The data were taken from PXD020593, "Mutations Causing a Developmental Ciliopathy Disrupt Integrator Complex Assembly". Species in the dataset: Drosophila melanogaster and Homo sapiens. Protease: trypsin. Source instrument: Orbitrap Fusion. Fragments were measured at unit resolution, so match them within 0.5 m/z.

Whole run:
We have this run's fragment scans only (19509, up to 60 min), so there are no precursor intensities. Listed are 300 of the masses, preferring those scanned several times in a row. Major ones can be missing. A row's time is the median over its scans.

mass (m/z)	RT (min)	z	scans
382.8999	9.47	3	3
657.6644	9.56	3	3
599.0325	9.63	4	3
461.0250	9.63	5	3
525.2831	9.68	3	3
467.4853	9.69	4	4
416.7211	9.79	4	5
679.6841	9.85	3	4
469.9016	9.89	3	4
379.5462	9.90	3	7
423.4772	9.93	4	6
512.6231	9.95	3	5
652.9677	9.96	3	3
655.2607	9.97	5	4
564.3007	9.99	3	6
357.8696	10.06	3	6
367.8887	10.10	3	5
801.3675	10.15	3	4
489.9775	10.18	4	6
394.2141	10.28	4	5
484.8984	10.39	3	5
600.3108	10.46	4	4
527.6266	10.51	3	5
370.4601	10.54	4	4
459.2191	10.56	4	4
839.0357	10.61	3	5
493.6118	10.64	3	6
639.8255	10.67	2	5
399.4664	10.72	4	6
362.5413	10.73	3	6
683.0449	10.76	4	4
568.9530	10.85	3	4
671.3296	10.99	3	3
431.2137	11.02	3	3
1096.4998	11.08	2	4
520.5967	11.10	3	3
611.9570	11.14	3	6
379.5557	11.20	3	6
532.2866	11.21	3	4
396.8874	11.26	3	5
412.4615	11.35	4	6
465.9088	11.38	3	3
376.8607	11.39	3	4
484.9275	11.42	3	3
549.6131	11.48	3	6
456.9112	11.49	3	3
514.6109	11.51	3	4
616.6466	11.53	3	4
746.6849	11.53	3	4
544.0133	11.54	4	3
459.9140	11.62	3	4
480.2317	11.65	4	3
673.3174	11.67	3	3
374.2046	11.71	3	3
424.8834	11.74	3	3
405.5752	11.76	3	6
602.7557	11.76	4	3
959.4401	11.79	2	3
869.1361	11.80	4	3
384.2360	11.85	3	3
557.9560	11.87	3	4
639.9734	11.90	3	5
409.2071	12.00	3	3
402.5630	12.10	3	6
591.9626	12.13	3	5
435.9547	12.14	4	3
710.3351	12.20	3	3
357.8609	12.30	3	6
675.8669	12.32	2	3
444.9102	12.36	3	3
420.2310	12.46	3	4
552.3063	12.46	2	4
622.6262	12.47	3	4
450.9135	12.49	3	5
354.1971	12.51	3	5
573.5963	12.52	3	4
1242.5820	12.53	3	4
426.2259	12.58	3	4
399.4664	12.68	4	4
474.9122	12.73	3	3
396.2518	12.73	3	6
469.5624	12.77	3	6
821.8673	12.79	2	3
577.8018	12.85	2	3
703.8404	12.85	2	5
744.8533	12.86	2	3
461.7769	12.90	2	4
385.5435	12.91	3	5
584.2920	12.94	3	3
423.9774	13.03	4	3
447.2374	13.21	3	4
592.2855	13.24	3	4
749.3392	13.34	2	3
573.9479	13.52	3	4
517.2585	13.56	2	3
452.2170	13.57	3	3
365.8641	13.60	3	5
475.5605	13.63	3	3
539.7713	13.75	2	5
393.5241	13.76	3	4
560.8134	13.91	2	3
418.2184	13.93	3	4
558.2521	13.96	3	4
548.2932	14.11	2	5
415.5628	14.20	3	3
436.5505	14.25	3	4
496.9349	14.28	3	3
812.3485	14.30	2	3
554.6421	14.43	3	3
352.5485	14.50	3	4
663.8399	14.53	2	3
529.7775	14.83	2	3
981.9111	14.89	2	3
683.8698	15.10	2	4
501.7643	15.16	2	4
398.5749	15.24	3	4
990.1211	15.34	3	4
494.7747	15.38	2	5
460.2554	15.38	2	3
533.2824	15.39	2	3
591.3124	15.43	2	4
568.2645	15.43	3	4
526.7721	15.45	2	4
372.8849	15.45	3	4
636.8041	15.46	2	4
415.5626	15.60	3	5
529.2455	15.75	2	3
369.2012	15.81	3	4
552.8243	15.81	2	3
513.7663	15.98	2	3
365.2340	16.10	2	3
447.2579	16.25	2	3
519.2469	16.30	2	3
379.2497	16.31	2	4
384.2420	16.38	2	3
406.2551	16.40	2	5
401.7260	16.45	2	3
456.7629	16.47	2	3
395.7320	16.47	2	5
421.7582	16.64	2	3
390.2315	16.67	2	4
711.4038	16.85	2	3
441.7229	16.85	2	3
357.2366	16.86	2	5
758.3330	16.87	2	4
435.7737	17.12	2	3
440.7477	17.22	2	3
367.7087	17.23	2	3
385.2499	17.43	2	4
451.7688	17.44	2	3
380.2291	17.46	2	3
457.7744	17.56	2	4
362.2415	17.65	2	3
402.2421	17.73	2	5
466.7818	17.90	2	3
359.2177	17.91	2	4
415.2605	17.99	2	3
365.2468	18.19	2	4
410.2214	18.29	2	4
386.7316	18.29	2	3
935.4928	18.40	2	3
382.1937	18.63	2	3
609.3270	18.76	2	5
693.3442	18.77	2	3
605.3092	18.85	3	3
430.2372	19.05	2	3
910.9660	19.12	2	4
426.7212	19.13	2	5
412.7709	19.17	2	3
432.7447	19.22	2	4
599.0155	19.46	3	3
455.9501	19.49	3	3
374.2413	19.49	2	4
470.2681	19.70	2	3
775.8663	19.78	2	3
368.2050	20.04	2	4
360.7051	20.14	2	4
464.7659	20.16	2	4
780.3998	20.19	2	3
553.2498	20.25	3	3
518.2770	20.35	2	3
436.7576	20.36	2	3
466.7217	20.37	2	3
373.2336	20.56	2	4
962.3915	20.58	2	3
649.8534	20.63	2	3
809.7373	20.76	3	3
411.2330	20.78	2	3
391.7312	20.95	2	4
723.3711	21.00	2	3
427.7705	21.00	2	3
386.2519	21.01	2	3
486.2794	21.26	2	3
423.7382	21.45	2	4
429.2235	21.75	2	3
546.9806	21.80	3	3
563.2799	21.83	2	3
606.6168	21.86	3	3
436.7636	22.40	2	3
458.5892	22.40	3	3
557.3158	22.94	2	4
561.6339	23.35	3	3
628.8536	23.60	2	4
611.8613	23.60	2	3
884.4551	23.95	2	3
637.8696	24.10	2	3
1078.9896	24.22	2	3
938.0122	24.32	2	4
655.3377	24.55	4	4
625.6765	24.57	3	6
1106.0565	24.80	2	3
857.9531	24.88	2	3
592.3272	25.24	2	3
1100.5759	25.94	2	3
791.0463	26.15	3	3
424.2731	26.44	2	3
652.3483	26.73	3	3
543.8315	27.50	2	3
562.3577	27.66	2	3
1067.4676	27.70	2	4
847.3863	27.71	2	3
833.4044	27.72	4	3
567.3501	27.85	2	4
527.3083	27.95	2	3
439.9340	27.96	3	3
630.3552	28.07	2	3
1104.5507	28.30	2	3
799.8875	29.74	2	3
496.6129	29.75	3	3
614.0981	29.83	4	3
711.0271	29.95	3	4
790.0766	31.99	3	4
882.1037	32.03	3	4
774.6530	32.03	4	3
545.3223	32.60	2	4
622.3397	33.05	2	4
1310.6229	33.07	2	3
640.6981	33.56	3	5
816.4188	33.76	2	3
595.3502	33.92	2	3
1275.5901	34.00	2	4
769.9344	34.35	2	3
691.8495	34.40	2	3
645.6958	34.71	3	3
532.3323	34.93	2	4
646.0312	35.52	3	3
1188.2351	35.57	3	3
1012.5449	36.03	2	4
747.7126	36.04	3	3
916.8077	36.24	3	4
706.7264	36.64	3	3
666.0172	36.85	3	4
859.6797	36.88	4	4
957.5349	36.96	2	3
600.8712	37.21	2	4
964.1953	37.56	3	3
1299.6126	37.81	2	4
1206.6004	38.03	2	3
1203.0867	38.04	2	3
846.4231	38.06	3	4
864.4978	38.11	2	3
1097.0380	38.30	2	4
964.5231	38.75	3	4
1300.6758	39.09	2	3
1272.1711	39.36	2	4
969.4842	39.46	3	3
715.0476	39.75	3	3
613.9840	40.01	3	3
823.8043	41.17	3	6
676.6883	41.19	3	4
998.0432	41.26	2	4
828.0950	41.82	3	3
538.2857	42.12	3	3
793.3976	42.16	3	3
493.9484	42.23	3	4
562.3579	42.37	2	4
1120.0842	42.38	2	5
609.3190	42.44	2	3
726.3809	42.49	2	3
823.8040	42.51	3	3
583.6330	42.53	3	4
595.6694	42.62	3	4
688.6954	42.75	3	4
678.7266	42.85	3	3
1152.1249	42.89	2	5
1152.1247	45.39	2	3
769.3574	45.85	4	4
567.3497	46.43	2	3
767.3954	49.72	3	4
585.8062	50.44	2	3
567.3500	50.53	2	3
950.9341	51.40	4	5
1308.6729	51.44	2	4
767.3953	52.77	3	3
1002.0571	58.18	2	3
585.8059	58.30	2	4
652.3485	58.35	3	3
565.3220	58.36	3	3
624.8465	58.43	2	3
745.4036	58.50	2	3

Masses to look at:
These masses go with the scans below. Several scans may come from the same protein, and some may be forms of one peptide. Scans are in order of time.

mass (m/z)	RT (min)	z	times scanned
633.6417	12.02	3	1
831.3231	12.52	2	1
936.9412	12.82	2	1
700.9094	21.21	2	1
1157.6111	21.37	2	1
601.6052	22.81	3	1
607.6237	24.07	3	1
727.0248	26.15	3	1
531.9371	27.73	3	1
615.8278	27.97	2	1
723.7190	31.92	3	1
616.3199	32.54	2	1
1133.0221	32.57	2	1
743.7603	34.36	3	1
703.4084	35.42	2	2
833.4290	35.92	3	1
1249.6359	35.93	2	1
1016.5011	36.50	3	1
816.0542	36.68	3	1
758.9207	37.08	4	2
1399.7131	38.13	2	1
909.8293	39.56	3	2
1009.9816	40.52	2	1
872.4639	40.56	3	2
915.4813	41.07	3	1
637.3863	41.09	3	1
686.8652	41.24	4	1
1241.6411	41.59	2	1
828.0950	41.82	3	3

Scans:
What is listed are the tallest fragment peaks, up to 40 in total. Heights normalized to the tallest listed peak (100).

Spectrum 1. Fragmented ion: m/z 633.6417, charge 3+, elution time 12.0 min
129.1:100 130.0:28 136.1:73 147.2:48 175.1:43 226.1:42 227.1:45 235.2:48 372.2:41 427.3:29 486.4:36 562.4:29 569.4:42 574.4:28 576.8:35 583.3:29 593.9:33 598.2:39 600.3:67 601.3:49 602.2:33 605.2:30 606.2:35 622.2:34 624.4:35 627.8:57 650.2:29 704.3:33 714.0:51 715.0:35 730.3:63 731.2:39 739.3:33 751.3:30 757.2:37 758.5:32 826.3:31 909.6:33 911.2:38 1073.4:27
Assignments:
| m/z | ion |
|---|---|
| 147.2 | y1 +K |
| 372.2 | y3 +PQ |
| 601.3 | y5 +DN |
| 730.3 | y6 +E |
| 1073.4 | y9 +ETL |
| 600.3 | b6 |
| 129.1 | y1-H2O or b3++ |
| 486.4 | y4 or b5 |
| 583.3 | b6-NH3 or y5-H2O |
| 650.2 | y11++ or b12++ |
| 627.8 | parent-H2O+++ |
| 731.2 | y6 13C |
What it could be:
  AKGQTNPEETLEDNPQK 99%

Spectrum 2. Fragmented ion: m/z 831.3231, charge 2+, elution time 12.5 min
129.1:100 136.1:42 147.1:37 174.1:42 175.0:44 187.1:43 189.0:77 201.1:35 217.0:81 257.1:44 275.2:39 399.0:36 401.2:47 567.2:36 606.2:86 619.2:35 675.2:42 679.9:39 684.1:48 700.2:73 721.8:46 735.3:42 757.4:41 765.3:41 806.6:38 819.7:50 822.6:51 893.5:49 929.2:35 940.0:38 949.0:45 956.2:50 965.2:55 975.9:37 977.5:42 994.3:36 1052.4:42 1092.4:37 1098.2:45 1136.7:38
Assignments: nothing assigned
What it could be: not identified

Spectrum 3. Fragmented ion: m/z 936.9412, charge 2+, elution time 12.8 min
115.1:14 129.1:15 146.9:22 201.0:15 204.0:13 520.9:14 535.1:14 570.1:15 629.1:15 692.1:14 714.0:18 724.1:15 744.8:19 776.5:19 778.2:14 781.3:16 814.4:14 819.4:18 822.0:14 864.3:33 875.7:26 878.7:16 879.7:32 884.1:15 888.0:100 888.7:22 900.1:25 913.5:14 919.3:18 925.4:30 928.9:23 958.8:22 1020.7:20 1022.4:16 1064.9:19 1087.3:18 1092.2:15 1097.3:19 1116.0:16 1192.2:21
Assignments:
| m/z | ion |
|---|---|
| 146.9 | y1 +K |
| 204.0 | y2 +G |
| 864.3 | y9 |
| 1022.4 | y11 +SA |
| 201.0 | b2 +SL |
| 129.1 | y1-H2O |
What it could be:
  SLSGGSSSSTSASASTSNLGK 80%
  another sequence or form 20%

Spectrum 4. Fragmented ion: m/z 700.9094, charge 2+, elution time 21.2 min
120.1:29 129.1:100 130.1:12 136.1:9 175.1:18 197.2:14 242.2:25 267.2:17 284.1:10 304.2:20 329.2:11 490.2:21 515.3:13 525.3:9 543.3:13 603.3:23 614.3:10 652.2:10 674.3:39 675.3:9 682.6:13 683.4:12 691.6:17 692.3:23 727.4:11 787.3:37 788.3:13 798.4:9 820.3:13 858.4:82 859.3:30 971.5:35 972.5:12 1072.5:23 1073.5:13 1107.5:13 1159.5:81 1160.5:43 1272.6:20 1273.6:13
Assignments:
| m/z | ion |
|---|---|
| 175.1 | y1 +R |
| 304.2 | y2 +E |
| 490.2 | y4 +GE |
| 603.3 | y5 +L |
| 674.3 | y6 +A |
| 787.3 | y7 +L |
| 858.4 | y8 +A |
| 971.5 | y9 +I |
| 1072.5 | y10 +T |
| 1159.5 | y11 +S |
| 1272.6 | y12 +L |
| 242.2 | b2 +KL |
| 329.2 | b3 +S |
| 543.3 | b5 +TI |
| 614.3 | b6 +A |
| 727.4 | b7 +L |
| 798.4 | b8 +A |
| 525.3 | b5-H2O |
| 515.3 | a5 |
| 675.3 | y6 13C |
| 788.3 | y7 13C |
| 859.3 | y8 13C |
| 972.5 | y9 13C |
| 1073.5 | y10 13C |
| 1160.5 | y11 13C |
| 1273.6 | y12 13C |
What it could be:
  KLSTIALALGEER 99%

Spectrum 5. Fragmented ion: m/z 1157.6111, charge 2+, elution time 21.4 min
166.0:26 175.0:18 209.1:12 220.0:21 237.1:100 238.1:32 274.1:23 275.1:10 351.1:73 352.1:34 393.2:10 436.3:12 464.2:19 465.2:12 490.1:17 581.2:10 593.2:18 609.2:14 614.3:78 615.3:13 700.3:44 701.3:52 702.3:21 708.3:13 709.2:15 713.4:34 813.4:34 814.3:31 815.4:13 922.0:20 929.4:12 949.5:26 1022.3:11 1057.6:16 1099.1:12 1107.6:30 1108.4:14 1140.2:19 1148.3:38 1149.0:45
Assignments:
| m/z | ion |
|---|---|
| 175.0 | y1 +R |
| 614.3 | y5 |
| 713.4 | y6 +V |
| 949.5 | y8 +HV |
| 922.0 | y16++ |
| 1022.3 | y18++ +AE |
| 1057.6 | y19++ +A |
| 609.2 | b6 |
| 581.2 | a6 |
| 1149.0 | parent-H2O++ |
| 615.3 | y5 13C |
What it could be:
  TVAAEHSAQDLEIHVVPTLQR 90%

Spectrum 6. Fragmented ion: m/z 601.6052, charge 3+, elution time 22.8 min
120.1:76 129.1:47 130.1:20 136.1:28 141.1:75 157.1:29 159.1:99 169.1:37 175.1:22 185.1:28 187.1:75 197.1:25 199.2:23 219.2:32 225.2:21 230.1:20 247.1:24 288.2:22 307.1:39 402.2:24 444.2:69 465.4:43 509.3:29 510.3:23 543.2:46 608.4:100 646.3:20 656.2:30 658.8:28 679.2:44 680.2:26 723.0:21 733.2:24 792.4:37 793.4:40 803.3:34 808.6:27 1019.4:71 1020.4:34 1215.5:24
Assignments:
| m/z | ion |
|---|---|
| 307.1 | y2 +C[Carbamidomethyl]K |
| 444.2 | y3 +H |
| 543.2 | y4 +V |
| 656.2 | y5 +I |
| 803.3 | y6 +F |
| 402.2 | y6++ |
| 1019.4 | y8 +SE |
| 1215.5 | y10 +PV |
| 608.4 | y10++ |
| 723.0 | y12++ +ND |
| 808.6 | y14++ +GD |
| 187.1 | b2 +GE |
| 129.1 | y1-H2O |
| 159.1 | a2 |
| 120.1 | immonium F |
| 1020.4 | y8 13C |
What it could be:
  GEGDNDPVSEFIVHC[Carbamidomethyl]K 99%

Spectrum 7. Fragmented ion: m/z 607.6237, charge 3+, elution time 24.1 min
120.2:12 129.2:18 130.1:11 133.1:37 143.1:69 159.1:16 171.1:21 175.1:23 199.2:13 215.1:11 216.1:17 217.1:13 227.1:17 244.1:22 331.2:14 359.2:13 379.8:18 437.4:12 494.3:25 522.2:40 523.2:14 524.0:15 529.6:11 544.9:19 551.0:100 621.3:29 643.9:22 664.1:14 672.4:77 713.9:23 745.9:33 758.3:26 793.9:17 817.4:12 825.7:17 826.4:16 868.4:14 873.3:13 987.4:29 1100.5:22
Assignments:
| m/z | ion |
|---|---|
| 175.1 | y1 +R |
| 359.2 | y3 +AI |
| 522.2 | y4 +Y |
| 621.3 | y5 +V |
| 758.3 | y6 +H |
| 379.8 | y6++ |
| 873.3 | y7 +D |
| 437.4 | y7++ |
| 987.4 | y8 +N |
| 494.3 | y8++ |
| 1100.5 | y9 +L |
| 643.9 | y10++ +W |
| 672.4 | y11++ +G |
| 745.9 | y12++ +M[Oxidation] |
| 825.7 | y13++ +C[Carbamidomethyl] |
| 171.1 | b2 +GL |
| 331.2 | b3 +C[Carbamidomethyl] |
| 143.1 | a2 |
| 551.0 | y9++ or y13+++ |
| 159.1 | immonium W |
| 523.2 | y4 13C |
What it could be:
  GLC[Carbamidomethyl]M[Oxidation]GWLNDHVYAIR 99%

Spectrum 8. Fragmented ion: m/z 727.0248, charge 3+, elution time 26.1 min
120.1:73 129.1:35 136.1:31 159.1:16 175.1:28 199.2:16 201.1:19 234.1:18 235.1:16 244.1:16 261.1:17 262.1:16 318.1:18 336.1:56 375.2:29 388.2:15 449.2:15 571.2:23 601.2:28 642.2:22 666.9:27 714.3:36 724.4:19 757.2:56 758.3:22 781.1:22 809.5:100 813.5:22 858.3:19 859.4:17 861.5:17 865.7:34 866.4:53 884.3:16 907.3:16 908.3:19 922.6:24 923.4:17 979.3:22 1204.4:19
Assignments:
| m/z | ion |
|---|---|
| 175.1 | y1 +R |
| 757.2 | y6 |
| 858.3 | y7 +T |
| 1204.4 | y10 +GEC[Carbamidomethyl] |
| 666.9 | y11++ +K |
| 724.4 | y12++ +D |
| 781.1 | y13++ +L |
| 809.5 | y14++ +G |
| 866.4 | y15++ +L |
| 922.6 | y16++ +L |
| 336.1 | b3 +MGF |
| 449.2 | b4 +L |
| 642.2 | y5-H2O |
| 318.1 | b3-H2O |
| 601.2 | b6-H2O |
| 714.3 | b7-H2O |
| 120.1 | immonium F |
| 758.3 | y6 13C |
What it could be:
  MGFLLGLDKGEC[Carbamidomethyl]TPENIER 99%

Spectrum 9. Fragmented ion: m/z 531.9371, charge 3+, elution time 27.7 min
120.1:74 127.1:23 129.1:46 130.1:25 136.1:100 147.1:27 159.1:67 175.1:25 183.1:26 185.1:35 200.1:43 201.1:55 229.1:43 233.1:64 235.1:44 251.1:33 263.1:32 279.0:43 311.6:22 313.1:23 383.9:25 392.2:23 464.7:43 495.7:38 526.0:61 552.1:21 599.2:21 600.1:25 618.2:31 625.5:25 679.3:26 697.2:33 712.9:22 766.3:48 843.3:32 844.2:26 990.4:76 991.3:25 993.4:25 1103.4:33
Assignments:
| m/z | ion |
|---|---|
| 147.1 | y1 +K |
| 599.2 | y5 |
| 843.3 | y7 +DE |
| 990.4 | y8 +F |
| 495.7 | y8++ |
| 1103.4 | y9 +I |
| 552.1 | y9++ |
| 229.1 | b2 +LD |
| 392.2 | b3 +Y |
| 129.1 | y1-H2O |
| 201.1 | a2 |
| 526.0 | parent-H2O+++ |
| 120.1 | immonium F |
| 136.1 | immonium Y |
| 991.3 | y8 13C |
What it could be:
  LDYVIFDEAHMLK 99%

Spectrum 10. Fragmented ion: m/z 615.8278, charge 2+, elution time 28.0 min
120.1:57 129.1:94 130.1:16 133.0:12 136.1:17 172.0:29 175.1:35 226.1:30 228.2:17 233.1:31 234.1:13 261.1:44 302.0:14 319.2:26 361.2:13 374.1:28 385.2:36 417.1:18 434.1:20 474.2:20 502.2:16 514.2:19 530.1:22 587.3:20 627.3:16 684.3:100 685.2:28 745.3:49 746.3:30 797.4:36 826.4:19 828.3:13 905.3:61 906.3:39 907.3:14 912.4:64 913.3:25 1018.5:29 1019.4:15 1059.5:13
Assignments:
| m/z | ion |
|---|---|
| 175.1 | y1 +R |
| 385.2 | y3 +PL |
| 514.2 | y4 +E |
| 627.3 | y5 +L |
| 684.3 | y6 +G |
| 797.4 | y7 +L |
| 912.4 | y8 +D |
| 1059.5 | y9 +F |
| 172.0 | b2 +NG |
| 319.2 | b3 +F |
| 434.1 | b4 +D |
| 302.0 | b3-NH3 |
| 417.1 | b4-NH3 |
| 530.1 | b5-NH3 |
| 587.3 | b6-NH3 |
| 828.3 | b8-H2O |
| 120.1 | immonium F |
| 685.2 | y6 13C |
| 913.3 | y8 13C |
What it could be:
  NGFDLGLEPLR 99%

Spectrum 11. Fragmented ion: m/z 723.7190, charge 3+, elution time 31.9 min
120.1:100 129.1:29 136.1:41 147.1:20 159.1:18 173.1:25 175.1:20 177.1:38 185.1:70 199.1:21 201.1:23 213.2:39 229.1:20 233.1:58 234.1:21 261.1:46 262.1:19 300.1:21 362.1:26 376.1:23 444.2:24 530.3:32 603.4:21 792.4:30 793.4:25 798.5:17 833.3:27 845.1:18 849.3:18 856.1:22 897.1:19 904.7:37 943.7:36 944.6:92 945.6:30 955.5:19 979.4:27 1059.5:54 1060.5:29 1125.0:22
Assignments:
| m/z | ion |
|---|---|
| 175.1 | y1 +R |
| 792.4 | y6 |
| 1059.5 | y9 +PGI |
| 530.3 | y9++ |
| 798.5 | y13++ |
| 856.1 | y14++ +D |
| 904.7 | y15++ +P |
| 603.4 | y15+++ |
| 261.1 | b2 +FL |
| 362.1 | b3 +T |
| 233.1 | a2 |
| 120.1 | immonium F |
| 136.1 | immonium Y |
| 1060.5 | y9 13C |
What it could be:
  FLTPDYIMEPGIFTQLKR 90%

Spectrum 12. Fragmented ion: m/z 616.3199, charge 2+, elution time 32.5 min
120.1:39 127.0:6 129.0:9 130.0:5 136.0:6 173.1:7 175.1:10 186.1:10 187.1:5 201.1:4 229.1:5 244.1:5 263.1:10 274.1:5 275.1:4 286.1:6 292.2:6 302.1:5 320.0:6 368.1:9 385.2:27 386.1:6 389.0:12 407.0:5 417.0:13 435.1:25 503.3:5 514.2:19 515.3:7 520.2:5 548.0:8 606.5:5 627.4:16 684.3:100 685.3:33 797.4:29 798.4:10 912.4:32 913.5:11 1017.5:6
Compared with scan 10, this peptide measures about 0.98 Da heavier. Shared peaks include that scan's y1, y3, y4, y5, y6, y7 and y8.
Assignments:
| m/z | ion |
|---|---|
| 175.1 | y1 +R |
| 385.2 | y3 +PL |
| 514.2 | y4 +E |
| 627.4 | y5 +L |
| 684.3 | y6 +G |
| 797.4 | y7 +L |
| 912.4 | y8 +D |
| 173.1 | b2 +N[Deamidated]G |
| 320.0 | b3 +F |
| 435.1 | b4 +D |
| 548.0 | b5 +L |
| 368.1 | y3-NH3 |
| 302.1 | b3-H2O |
| 417.0 | b4-H2O |
| 292.2 | a3 |
| 407.0 | a4 |
| 520.2 | a5 |
| 120.1 | immonium F |
| 386.1 | y3 13C |
| 515.3 | y4 13C |
| 685.3 | y6 13C |
| 798.4 | y7 13C |
| 913.5 | y8 13C |
What it could be:
  N[Deamidated]GFDLGLEPLR 98%

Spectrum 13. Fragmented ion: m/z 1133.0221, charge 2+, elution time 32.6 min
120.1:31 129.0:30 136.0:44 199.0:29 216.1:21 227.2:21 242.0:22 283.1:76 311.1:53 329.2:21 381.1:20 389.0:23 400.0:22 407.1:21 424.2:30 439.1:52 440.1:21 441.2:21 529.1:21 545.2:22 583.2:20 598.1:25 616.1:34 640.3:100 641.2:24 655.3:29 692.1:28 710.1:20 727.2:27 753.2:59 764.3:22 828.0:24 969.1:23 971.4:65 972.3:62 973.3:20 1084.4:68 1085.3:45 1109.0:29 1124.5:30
Assignments:
| m/z | ion |
|---|---|
| 424.2 | y3 +NYK |
| 753.2 | y6 +LSE |
| 971.4 | y8 +SM |
| 1084.4 | y9 +I |
| 311.1 | b2 +YF |
| 439.1 | b3 +Q |
| 583.2 | b5 +SG |
| 727.2 | b7 +GS |
| 129.0 | y1-H2O |
| 407.1 | y3-NH3 |
| 710.1 | b7-NH3 |
| 283.1 | a2 |
| 640.3 | y5 or b6 |
| 120.1 | immonium F |
| 440.1 | b3 13C |
| 1085.3 | y9 13C |
What it could be:
  YFQSGGSPEEVISMLSENYK 90%

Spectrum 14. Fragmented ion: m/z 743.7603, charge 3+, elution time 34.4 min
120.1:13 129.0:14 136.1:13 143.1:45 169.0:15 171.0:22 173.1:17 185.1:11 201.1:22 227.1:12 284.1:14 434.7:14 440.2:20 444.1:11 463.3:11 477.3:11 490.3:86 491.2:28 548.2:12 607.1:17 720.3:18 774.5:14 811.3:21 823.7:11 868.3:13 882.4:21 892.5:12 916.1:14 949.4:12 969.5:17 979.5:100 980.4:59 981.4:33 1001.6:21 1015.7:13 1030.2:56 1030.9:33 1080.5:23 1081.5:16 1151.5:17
Assignments:
| m/z | ion |
|---|---|
| 811.3 | y6 |
| 882.4 | y7 +A |
| 979.5 | y8 +P |
| 490.3 | y8++ |
| 1001.6 | y17++ |
| 1030.2 | y18++ +G |
| 720.3 | y19+++ +V |
| 171.0 | b2 +AV |
| 284.1 | b6++ |
| 1151.5 | b11 |
| 129.0 | y1-H2O |
| 774.5 | b15-H2O++ |
| 143.1 | a2 |
| 120.1 | immonium F |
| 136.1 | immonium Y |
| 980.4 | y8 13C |
What it could be:
  AVGPEITRVDLVPAFQYLLK 90%

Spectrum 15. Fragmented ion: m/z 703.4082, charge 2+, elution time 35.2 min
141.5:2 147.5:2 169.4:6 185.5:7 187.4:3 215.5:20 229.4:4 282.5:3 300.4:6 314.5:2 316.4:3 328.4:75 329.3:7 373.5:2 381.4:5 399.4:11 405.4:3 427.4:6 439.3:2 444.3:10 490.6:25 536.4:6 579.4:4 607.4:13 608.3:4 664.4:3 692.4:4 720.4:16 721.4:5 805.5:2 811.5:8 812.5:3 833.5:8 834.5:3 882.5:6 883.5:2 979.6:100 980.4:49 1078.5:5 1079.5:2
Compared with scan 14, the neutral mass is about 823.46 Da lighter. Recurring here: that scan's y6, y7, y8 and y8++. Moved by the same mass: that scan's b11 to 328.4 (b3 here).
Assignments:
| m/z | ion |
|---|---|
| 373.5 | y3 +LLK |
| 536.4 | y4 +Y |
| 664.4 | y5 +Q |
| 811.5 | y6 +F |
| 882.5 | y7 +A |
| 979.6 | y8 +P |
| 490.6 | y8++ |
| 1078.5 | y9 +V |
| 215.5 | b2 +VD |
| 328.4 | b3 +L |
| 427.4 | b4 +V |
| 300.4 | a3 |
| 399.4 | a4 |
| 812.5 | y6 13C |
| 883.5 | y7 13C |
| 980.4 | y8 13C |
| 1079.5 | y9 13C |
What it could be:
  VDLVPAFQYLLK 99%

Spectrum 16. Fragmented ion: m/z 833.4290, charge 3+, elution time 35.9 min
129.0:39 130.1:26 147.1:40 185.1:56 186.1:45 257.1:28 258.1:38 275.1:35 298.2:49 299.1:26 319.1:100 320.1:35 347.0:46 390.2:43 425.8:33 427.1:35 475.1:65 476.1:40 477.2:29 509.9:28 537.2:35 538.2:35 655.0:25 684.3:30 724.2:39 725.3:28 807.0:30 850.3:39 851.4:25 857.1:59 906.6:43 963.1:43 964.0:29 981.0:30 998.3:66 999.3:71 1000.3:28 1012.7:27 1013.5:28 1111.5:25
Assignments:
| m/z | ion |
|---|---|
| 147.1 | y1 +K |
| 275.1 | y2 +Q |
| 390.2 | y3 +D |
| 537.2 | y4 +F |
| 684.3 | y5 +F |
| 998.3 | y8 +GQE |
| 1111.5 | y9 +L |
| 185.1 | b2 +LA |
| 298.2 | b3 +I |
| 850.3 | b7 |
| 509.9 | b9++ +PA |
| 129.0 | y1-H2O |
| 257.1 | y2-H2O |
| 851.4 | b7 13C |
What it could be:
  LAIIEYM[Oxidation]PALAGQLGQEFFDQK 90%

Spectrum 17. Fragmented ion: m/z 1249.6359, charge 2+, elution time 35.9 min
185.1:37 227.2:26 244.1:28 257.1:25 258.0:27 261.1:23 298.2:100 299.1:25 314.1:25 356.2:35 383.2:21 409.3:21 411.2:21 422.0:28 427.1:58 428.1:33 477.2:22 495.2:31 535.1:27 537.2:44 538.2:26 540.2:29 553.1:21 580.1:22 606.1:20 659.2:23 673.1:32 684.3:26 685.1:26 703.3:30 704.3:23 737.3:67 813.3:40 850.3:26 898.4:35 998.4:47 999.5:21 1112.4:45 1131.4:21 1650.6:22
The same neutral mass as scan 16, in a different charge state and at about the same time. The peaks in common include that scan's b2, b3, b7, y4, y5 and y8.
Assignments:
| m/z | ion |
|---|---|
| 537.2 | y4 |
| 684.3 | y5 +F |
| 813.3 | y6 +E |
| 998.4 | y8 +GQ |
| 898.4 | y16++ |
| 185.1 | b2 +LA |
| 298.2 | b3 +I |
| 411.2 | b4 +I |
| 540.2 | b5 +E |
| 703.3 | b6 +Y |
| 850.3 | b7 +M[Oxidation] |
| 1131.4 | b10 +PAL |
| 257.1 | y2-H2O |
| 258.0 | y2-NH3 |
| 383.2 | a4 |
| 999.5 | y8 13C |
What it could be:
  LAIIEYM[Oxidation]PALAGQLGQEFFDQK 99%

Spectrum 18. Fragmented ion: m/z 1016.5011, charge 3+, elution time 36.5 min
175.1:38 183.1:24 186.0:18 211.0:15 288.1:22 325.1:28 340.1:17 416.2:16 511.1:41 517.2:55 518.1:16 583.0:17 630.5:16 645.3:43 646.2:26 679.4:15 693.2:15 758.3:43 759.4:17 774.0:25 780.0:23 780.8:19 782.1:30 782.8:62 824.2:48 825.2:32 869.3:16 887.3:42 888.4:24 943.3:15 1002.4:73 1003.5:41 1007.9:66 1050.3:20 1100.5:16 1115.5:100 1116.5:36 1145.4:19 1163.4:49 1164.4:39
Assignments:
| m/z | ion |
|---|---|
| 175.1 | y1 +R |
| 288.1 | y2 +L |
| 416.2 | y3 +Q |
| 517.2 | y4 +T |
| 645.3 | y5 +Q |
| 758.3 | y6 +L |
| 887.3 | y7 +E |
| 1002.4 | y8 +D |
| 1115.5 | y9 +L |
| 943.3 | y16++ |
| 693.2 | b7 |
| 824.2 | b8 +M |
| 1050.3 | b10 +PE |
| 1163.4 | b11 +L |
| 780.0 | b15++ |
| 869.3 | y7-H2O |
| 325.1 | b4-NH3 |
| 1145.4 | b21++ or b11-H2O |
| 518.1 | y4 13C |
| 759.4 | y6 13C |
| 825.2 | b8 13C |
| 888.4 | y7 13C |
| 1003.5 | y8 13C |
| 1116.5 | y9 13C |
| 1164.4 | b11 13C |
What it could be:
  AGNVDVHMPELPLNADC[Carbamidomethyl]VLDELQTQLR 99%

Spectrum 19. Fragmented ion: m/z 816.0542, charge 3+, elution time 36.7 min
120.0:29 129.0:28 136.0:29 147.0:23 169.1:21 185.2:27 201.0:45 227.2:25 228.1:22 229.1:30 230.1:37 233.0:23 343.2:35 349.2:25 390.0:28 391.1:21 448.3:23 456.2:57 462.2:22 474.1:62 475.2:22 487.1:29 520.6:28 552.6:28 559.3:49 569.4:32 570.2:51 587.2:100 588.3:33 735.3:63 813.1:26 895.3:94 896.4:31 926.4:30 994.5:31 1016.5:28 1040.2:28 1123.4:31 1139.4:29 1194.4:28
Assignments:
| m/z | ion |
|---|---|
| 147.0 | y1 +K |
| 349.2 | y3 +TT |
| 462.2 | y4 +I |
| 735.3 | y7 +GTD |
| 895.3 | y8 +C[Carbamidomethyl] |
| 448.3 | y8++ |
| 994.5 | y9 +V |
| 1123.4 | y10 +E |
| 1194.4 | y11 +A |
| 233.0 | b2 +MT |
| 813.1 | b6 |
| 926.4 | b7 +L |
| 1040.2 | b8 +N |
| 520.6 | b8++ |
| 1139.4 | b9 +V |
| 570.2 | b9++ |
| 129.0 | y1-H2O |
| 120.0 | immonium F |
| 896.4 | y8 13C |
What it could be:
  MTC[Carbamidomethyl]LFC[Carbamidomethyl]LNVLAEVC[Carbamidomethyl]GTDITTK 99%

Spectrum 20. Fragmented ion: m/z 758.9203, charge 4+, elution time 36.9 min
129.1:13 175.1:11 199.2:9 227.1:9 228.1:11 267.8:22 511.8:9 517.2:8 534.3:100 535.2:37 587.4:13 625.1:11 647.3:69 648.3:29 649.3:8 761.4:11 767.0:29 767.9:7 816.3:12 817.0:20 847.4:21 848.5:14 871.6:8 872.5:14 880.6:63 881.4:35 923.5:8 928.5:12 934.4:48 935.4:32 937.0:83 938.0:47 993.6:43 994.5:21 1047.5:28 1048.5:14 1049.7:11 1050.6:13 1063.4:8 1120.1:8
Assignments:
| m/z | ion |
|---|---|
| 175.1 | y1 +R |
| 534.3 | y4 +PYV |
| 267.8 | y4++ |
| 647.3 | y5 +L |
| 847.4 | y7 +SI |
| 934.4 | y8 +S |
| 1047.5 | y9 +L |
| 872.5 | y15++ |
| 228.1 | b2 +VK |
| 1063.4 | b9 |
| 767.0 | b13++ |
| 511.8 | b13+++ |
| 816.3 | b14++ +V |
| 880.6 | b15++ +Q |
| 937.0 | b16++ +I |
| 625.1 | b16+++ |
| 993.6 | b17++ +I |
| 517.2 | y4-NH3 |
| 587.4 | b15+++ or b10-H2O++ |
| 535.2 | y4 13C |
| 648.3 | y5 13C |
| 848.5 | y7 13C |
| 935.4 | y8 13C |
| 1048.5 | y9 13C |
What it could be:
  VKDFC[Carbamidomethyl]ANLDKVNQVQIILSSILPYVR 99%

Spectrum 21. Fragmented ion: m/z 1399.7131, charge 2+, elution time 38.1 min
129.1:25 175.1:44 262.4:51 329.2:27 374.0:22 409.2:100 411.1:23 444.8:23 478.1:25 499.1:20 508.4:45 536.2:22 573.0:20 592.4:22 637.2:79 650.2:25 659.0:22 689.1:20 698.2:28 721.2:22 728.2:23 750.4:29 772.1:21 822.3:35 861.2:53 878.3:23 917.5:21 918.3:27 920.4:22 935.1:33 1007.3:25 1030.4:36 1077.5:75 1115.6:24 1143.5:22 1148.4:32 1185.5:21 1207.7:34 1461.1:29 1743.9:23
Assignments:
| m/z | ion |
|---|---|
| 175.1 | y1 +R |
| 262.4 | y2 +S |
| 409.2 | y3 +F |
| 508.4 | y4 +V |
| 637.2 | y5 +E |
| 750.4 | y6 +I |
| 878.3 | y7 +Q |
| 1077.5 | y9 +AQ |
| 1148.4 | y10 +A |
| 1185.5 | y22++ |
| 411.1 | b4-H2O |
| 1030.4 | b10-H2O |
| 1143.5 | b11-H2O |
What it could be:
  LISDAGFQSEITSISTAAQQIEVFSR 90%

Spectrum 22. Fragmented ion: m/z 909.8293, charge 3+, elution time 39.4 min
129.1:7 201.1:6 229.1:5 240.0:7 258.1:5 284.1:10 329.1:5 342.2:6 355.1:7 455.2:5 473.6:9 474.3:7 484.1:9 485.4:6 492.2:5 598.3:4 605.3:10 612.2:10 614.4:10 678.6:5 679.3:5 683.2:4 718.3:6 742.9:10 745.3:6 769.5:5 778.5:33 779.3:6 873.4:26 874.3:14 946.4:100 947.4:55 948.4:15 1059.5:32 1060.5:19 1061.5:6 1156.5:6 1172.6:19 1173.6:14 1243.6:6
Assignments:
| m/z | ion |
|---|---|
| 492.2 | y4 |
| 605.3 | y5 +L |
| 718.3 | y6 +I |
| 946.4 | y8 +PM |
| 473.6 | y8++ |
| 1059.5 | y9 +I |
| 1172.6 | y10 +I |
| 598.3 | b5 |
| 745.3 | b6 +F |
| 873.4 | b8 +GA |
| 1156.5 | b10 +PW |
| 614.4 | b11++ +A |
| 678.6 | b12++ +E |
| 742.9 | b13++ +Q |
| 778.5 | b14++ +A |
| 769.5 | b14-H2O++ |
| 874.3 | b8 13C |
| 947.4 | y8 13C |
| 1060.5 | y9 13C |
| 1173.6 | y10 13C |
What it could be:
  KLVEQFGAPWAEQAIIPMILVMSR 99%

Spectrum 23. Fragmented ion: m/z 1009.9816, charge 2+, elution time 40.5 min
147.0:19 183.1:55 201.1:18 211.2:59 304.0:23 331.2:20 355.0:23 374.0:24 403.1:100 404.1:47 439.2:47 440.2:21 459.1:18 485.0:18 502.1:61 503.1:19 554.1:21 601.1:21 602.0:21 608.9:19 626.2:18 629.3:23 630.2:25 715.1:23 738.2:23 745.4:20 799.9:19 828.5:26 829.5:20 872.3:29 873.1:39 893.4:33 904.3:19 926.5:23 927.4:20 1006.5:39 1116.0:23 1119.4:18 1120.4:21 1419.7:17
Assignments:
| m/z | ion |
|---|---|
| 147.0 | y1 +K |
| 331.2 | y3 +LA |
| 459.1 | y4 +Q |
| 629.3 | y6 +GL |
| 828.5 | y8 +AQ |
| 304.0 | b2 +C[Pyro-carbamidomethyl]C[Carbamidomethyl] |
| 403.1 | b3 +V |
| 502.1 | b4 +V |
| 601.1 | b5 +V |
| 715.1 | b7 +GG |
| 201.1 | y2-NH3 |
| 799.9 | y16-H2O++ |
| 485.0 | b4-NH3 |
| 630.2 | a6 |
| 503.1 | b4 13C |
What it could be:
  C[Pyro-carbamidomethyl]C[Carbamidomethyl]VVVGGMDMVAQGLQLAK 90%

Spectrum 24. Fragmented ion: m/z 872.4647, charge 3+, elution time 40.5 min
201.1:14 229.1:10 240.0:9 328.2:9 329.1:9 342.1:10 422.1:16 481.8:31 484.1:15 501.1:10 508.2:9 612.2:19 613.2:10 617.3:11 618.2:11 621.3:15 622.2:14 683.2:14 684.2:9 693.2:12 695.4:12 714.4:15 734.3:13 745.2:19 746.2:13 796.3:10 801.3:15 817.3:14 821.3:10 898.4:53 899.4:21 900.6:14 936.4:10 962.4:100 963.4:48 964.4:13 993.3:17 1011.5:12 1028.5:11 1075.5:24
Assignments:
| m/z | ion |
|---|---|
| 508.2 | y4 |
| 621.3 | y5 +L |
| 734.3 | y6 +I |
| 962.4 | y8 +PM |
| 481.8 | y8++ |
| 1075.5 | y9 +I |
| 936.4 | y16++ |
| 342.1 | b3 +LVE |
| 617.3 | b5 +QF |
| 745.2 | b7 +GA |
| 1028.5 | b9 +PW |
| 714.4 | b13++ |
| 1011.5 | b9-NH3 |
| 963.4 | y8 13C |
What it could be:
  LVEQFGAPWAEQAIIPMILVM[Oxidation]SR 90%

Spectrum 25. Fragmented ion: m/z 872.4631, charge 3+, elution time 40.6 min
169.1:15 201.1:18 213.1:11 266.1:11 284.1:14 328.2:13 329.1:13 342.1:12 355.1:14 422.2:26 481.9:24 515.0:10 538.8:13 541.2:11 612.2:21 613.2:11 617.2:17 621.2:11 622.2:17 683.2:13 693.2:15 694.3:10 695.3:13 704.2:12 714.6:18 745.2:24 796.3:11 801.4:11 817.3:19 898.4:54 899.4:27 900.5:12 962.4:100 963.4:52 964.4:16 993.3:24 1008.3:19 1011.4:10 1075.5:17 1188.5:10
Same precursor as scan 24 and at about the same time. The peaks in common include that scan's b3, b5, b7, b13++, y5, y8, y8++ and y9.
Assignments:
| m/z | ion |
|---|---|
| 621.2 | y5 |
| 962.4 | y8 +PMI |
| 481.9 | y8++ |
| 1075.5 | y9 +I |
| 1188.5 | y10 +I |
| 213.1 | b2 +LV |
| 342.1 | b3 +E |
| 617.2 | b5 +QF |
| 745.2 | b7 +GA |
| 714.6 | b13++ |
| 1011.4 | b9-NH3 |
| 963.4 | y8 13C |
What it could be:
  LVEQFGAPWAEQAIIPMILVM[Oxidation]SR 75%
  LVEQFGAPWAEQAIIPM[Oxidation]ILVMSR 15%
The peaks do not settle the modification site.

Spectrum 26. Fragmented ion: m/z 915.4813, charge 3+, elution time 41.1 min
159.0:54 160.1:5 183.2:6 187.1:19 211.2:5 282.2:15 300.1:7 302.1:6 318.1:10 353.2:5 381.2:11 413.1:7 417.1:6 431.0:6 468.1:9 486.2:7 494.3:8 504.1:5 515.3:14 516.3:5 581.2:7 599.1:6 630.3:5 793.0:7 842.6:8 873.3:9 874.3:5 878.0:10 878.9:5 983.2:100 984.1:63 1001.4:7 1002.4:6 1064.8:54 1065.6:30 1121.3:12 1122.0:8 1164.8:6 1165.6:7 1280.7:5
Assignments:
| m/z | ion |
|---|---|
| 515.3 | y4 |
| 630.3 | y5 +D |
| 873.3 | y7 +NE |
| 1001.4 | y8 +K |
| 793.0 | y13++ |
| 842.6 | y14++ +V |
| 878.0 | y15++ +A |
| 983.2 | y17++ +PI |
| 1064.8 | y18++ +Y |
| 1121.3 | y19++ +L |
| 1164.8 | y20++ +S |
| 187.1 | b2 +SV |
| 302.1 | b3 +D |
| 417.1 | b4 +D |
| 504.1 | b5 +S |
| 1165.6 | b21++ |
| 486.2 | b5-H2O |
| 599.1 | b6-H2O |
| 159.0 | a2 |
| 516.3 | y4 13C |
| 874.3 | y7 13C |
What it could be:
  SVDDSLYPIAVLIDELKNEDVQLR 99%

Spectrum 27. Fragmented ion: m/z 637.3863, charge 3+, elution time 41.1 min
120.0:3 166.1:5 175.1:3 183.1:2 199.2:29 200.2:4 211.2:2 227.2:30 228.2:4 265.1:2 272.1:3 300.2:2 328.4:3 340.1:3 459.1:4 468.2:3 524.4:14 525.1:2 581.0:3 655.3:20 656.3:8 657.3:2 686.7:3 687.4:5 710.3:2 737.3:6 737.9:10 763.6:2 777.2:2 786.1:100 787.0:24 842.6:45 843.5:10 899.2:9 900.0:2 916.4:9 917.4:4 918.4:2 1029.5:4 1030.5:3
Assignments:
| m/z | ion |
|---|---|
| 175.1 | y1 +R |
| 655.3 | y6 |
| 328.4 | y6++ |
| 581.0 | y11++ |
| 686.7 | y13++ +VL |
| 737.3 | y14++ +T |
| 786.1 | y15++ +P |
| 842.6 | y16++ +L |
| 899.2 | y17++ +L |
| 227.2 | b2 +LL |
| 340.1 | b3 +L |
| 916.4 | y9-H2O |
| 199.2 | a2 |
| 524.4 | y10++ or b10++ |
| 656.3 | y6 13C |
What it could be:
  LLLPTVLLLAADPVANVR with a sodium ion in place of a proton (+21.982 Da) (unlocalised) 90%

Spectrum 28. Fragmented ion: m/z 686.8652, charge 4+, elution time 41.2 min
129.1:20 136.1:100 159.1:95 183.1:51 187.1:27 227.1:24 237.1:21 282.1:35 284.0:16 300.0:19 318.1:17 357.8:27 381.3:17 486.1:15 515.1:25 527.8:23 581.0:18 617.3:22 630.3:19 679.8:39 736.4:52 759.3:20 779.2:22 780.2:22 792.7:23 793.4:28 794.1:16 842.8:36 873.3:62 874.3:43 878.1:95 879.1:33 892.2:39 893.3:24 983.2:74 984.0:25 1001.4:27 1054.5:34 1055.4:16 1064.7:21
The same neutral mass as scan 26, at another charge and at about the same time. Recurring here: that scan's y5, y7, y8, y13++, y14++, y15++, y17++ and y18++.
Assignments:
| m/z | ion |
|---|---|
| 515.1 | y4 |
| 630.3 | y5 +D |
| 759.3 | y6 +E |
| 873.3 | y7 +N |
| 1001.4 | y8 +K |
| 679.8 | y11++ +DEL |
| 736.4 | y12++ +I |
| 793.4 | y13++ +L |
| 842.8 | y14++ +V |
| 878.1 | y15++ +A |
| 983.2 | y17++ +PI |
| 1064.7 | y18++ +Y |
| 187.1 | b2 +SV |
| 617.3 | b6 |
| 780.2 | b7 +Y |
| 284.0 | b3-H2O |
| 486.1 | b5-H2O |
| 159.1 | a2 |
| 136.1 | immonium Y |
| 874.3 | y7 13C |
What it could be:
  SVDDSLYPIAVLIDELKNEDVQLR 99%

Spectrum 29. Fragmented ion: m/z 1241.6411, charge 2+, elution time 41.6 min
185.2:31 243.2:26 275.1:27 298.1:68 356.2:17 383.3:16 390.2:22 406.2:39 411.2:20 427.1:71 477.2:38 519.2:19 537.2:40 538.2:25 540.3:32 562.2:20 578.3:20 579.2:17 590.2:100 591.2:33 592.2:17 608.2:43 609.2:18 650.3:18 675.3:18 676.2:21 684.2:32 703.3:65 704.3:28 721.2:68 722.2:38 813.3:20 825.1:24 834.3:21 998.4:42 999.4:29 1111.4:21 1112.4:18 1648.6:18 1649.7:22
Relative to scan 17, the neutral mass is about 15.99 Da lighter. Recurring here: scan 17's b3, b4, b5, b6, y4, y5, y6 and y8. Shifted by that mass: scan 17's b7 to 834.3.
Assignments:
| m/z | ion |
|---|---|
| 275.1 | y2 +QK |
| 390.2 | y3 +D |
| 537.2 | y4 +F |
| 684.2 | y5 +F |
| 813.3 | y6 +E |
| 998.4 | y8 +GQ |
| 1111.4 | y9 +L |
| 1648.6 | y15 |
| 825.1 | y15++ |
| 185.2 | b2 +LA |
| 298.1 | b3 +I |
| 411.2 | b4 +I |
| 540.3 | b5 +E |
| 703.3 | b6 +Y |
| 834.3 | b7 +M |
| 519.2 | y4-H2O |
| 383.3 | a4 |
| 675.3 | a6 |
| 704.3 | b6 13C |
| 999.4 | y8 13C |
| 1112.4 | y9 13C |
| 1649.7 | y15 13C |
What it could be:
  LAIIEYMPALAGQLGQEFFDQK 99%

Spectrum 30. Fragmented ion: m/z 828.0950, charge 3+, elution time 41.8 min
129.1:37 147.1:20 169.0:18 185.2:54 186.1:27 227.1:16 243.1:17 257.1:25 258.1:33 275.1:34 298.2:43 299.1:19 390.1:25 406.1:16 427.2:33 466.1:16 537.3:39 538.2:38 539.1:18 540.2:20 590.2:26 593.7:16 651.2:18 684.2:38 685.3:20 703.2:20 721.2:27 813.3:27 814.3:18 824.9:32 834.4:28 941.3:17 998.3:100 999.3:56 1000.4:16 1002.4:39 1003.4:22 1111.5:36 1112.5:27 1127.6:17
Same neutral mass as scan 29, in a different charge state and at about the same time. Recurring here: scan 29's y2, y3, y4, y5, y6, y8, y9 and y15++.
Assignments:
| m/z | ion |
|---|---|
| 147.1 | y1 +K |
| 275.1 | y2 +Q |
| 390.1 | y3 +D |
| 537.3 | y4 +F |
| 684.2 | y5 +F |
| 813.3 | y6 +E |
| 941.3 | y7 +Q |
| 998.3 | y8 +G |
| 1111.5 | y9 +L |
| 824.9 | y15++ |
| 185.2 | b2 +LA |
| 298.2 | b3 +I |
| 540.2 | b5 +IE |
| 703.2 | b6 +Y |
| 834.4 | b7 +M |
| 1002.4 | b9 +PA |
| 593.7 | b11++ +LA |
| 129.1 | y1-H2O |
| 257.1 | y2-H2O |
| 258.1 | y2-NH3 |
| 685.3 | y5 13C |
| 814.3 | y6 13C |
| 999.3 | y8 13C |
| 1003.4 | b9 13C |
| 1112.5 | y9 13C |
What it could be:
  LAIIEYMPALAGQLGQEFFDQK 99%

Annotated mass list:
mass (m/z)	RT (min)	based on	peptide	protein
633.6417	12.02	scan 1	AKGQTNPEETLEDNPQK	TH1
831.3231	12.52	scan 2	no label	-
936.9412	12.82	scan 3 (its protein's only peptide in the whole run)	SLSGGSSSSTSASASTSNLGK (uncertain)	raskol, if the peptide is right (rests on one peptide)
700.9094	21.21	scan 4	KLSTIALALGEER	Pp2A-29B
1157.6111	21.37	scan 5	TVAAEHSAQDLEIHVVPTLQR	Pp2A-29B
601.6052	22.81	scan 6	GEGDNDPVSEFIVHC[Carbamidomethyl]K	TH1
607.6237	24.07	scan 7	GLC[Carbamidomethyl]M[Oxidation]GWLNDHVYAIR	Pp2A-29B
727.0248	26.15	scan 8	MGFLLGLDKGEC[Carbamidomethyl]TPENIER	Dp
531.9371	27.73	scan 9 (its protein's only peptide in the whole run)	LDYVIFDEAHMLK	Etl1 (rests on one peptide)
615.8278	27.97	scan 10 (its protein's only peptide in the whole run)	NGFDLGLEPLR	HP6 (rests on one peptide)
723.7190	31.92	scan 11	FLTPDYIMEPGIFTQLKR	TH1
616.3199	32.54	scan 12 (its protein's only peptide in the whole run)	N[Deamidated]GFDLGLEPLR	HP6 (rests on one peptide)
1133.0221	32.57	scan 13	YFQSGGSPEEVISMLSENYK	TH1
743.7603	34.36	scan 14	AVGPEITRVDLVPAFQYLLK	Pp2A-29B
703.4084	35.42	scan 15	VDLVPAFQYLLK	Pp2A-29B
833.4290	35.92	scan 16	LAIIEYM[Oxidation]PALAGQLGQEFFDQK	Pp2A-29B
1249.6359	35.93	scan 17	LAIIEYM[Oxidation]PALAGQLGQEFFDQK	Pp2A-29B
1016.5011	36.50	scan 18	AGNVDVHMPELPLNADC[Carbamidomethyl]VLDELQTQLR	Nnp-1
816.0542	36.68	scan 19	MTC[Carbamidomethyl]LFC[Carbamidomethyl]LNVLAEVC[Carbamidomethyl]GTDITTK	Pp2A-29B
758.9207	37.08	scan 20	VKDFC[Carbamidomethyl]ANLDKVNQVQIILSSILPYVR	Pp2A-29B
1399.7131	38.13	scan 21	LISDAGFQSEITSISTAAQQIEVFSR	TH1
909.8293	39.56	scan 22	KLVEQFGAPWAEQAIIPMILVMSR	Pp2A-29B
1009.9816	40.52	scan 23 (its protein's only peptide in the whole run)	C[Pyro-carbamidomethyl]C[Carbamidomethyl]VVVGGMDMVAQGLQLAK	pths (rests on one peptide)
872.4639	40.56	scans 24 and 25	LVEQFGAPWAEQAIIPMILVM[Oxidation]SR	Pp2A-29B
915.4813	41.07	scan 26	SVDDSLYPIAVLIDELKNEDVQLR	Pp2A-29B
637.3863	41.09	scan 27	LLLPTVLLLAADPVANVR + a sodium ion in place of a proton (+21.982 Da) (site open)	Pp2A-29B
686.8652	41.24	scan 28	SVDDSLYPIAVLIDELKNEDVQLR	Pp2A-29B
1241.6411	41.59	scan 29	LAIIEYMPALAGQLGQEFFDQK	Pp2A-29B
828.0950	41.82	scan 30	LAIIEYMPALAGQLGQEFFDQK	Pp2A-29B

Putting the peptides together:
- Scans 1, 6, 11, 13 and 21: 5 peptides of Negative elongation factor D (TH1, Q24134, Drosophila melanogaster). These scans cover residues 14-30, 39-76, 166-191 and 557-572 of its 578 residues.
- Scans 4, 5, 7, 14, 15, 16, 17, 19, 20, 22, 24, 25, 26, 27, 28, 29 and 30: 12 peptides of Serine/threonine-protein phosphatase PP2A 65 kDa regulatory subunit (Pp2A-29B, P36179, Drosophila melanogaster). These scans cover residues 7-30, 36-48, 116-136, 275-294, 308-333, 423-444, 447-461, 470-493 and 501-539 of its 591 residues.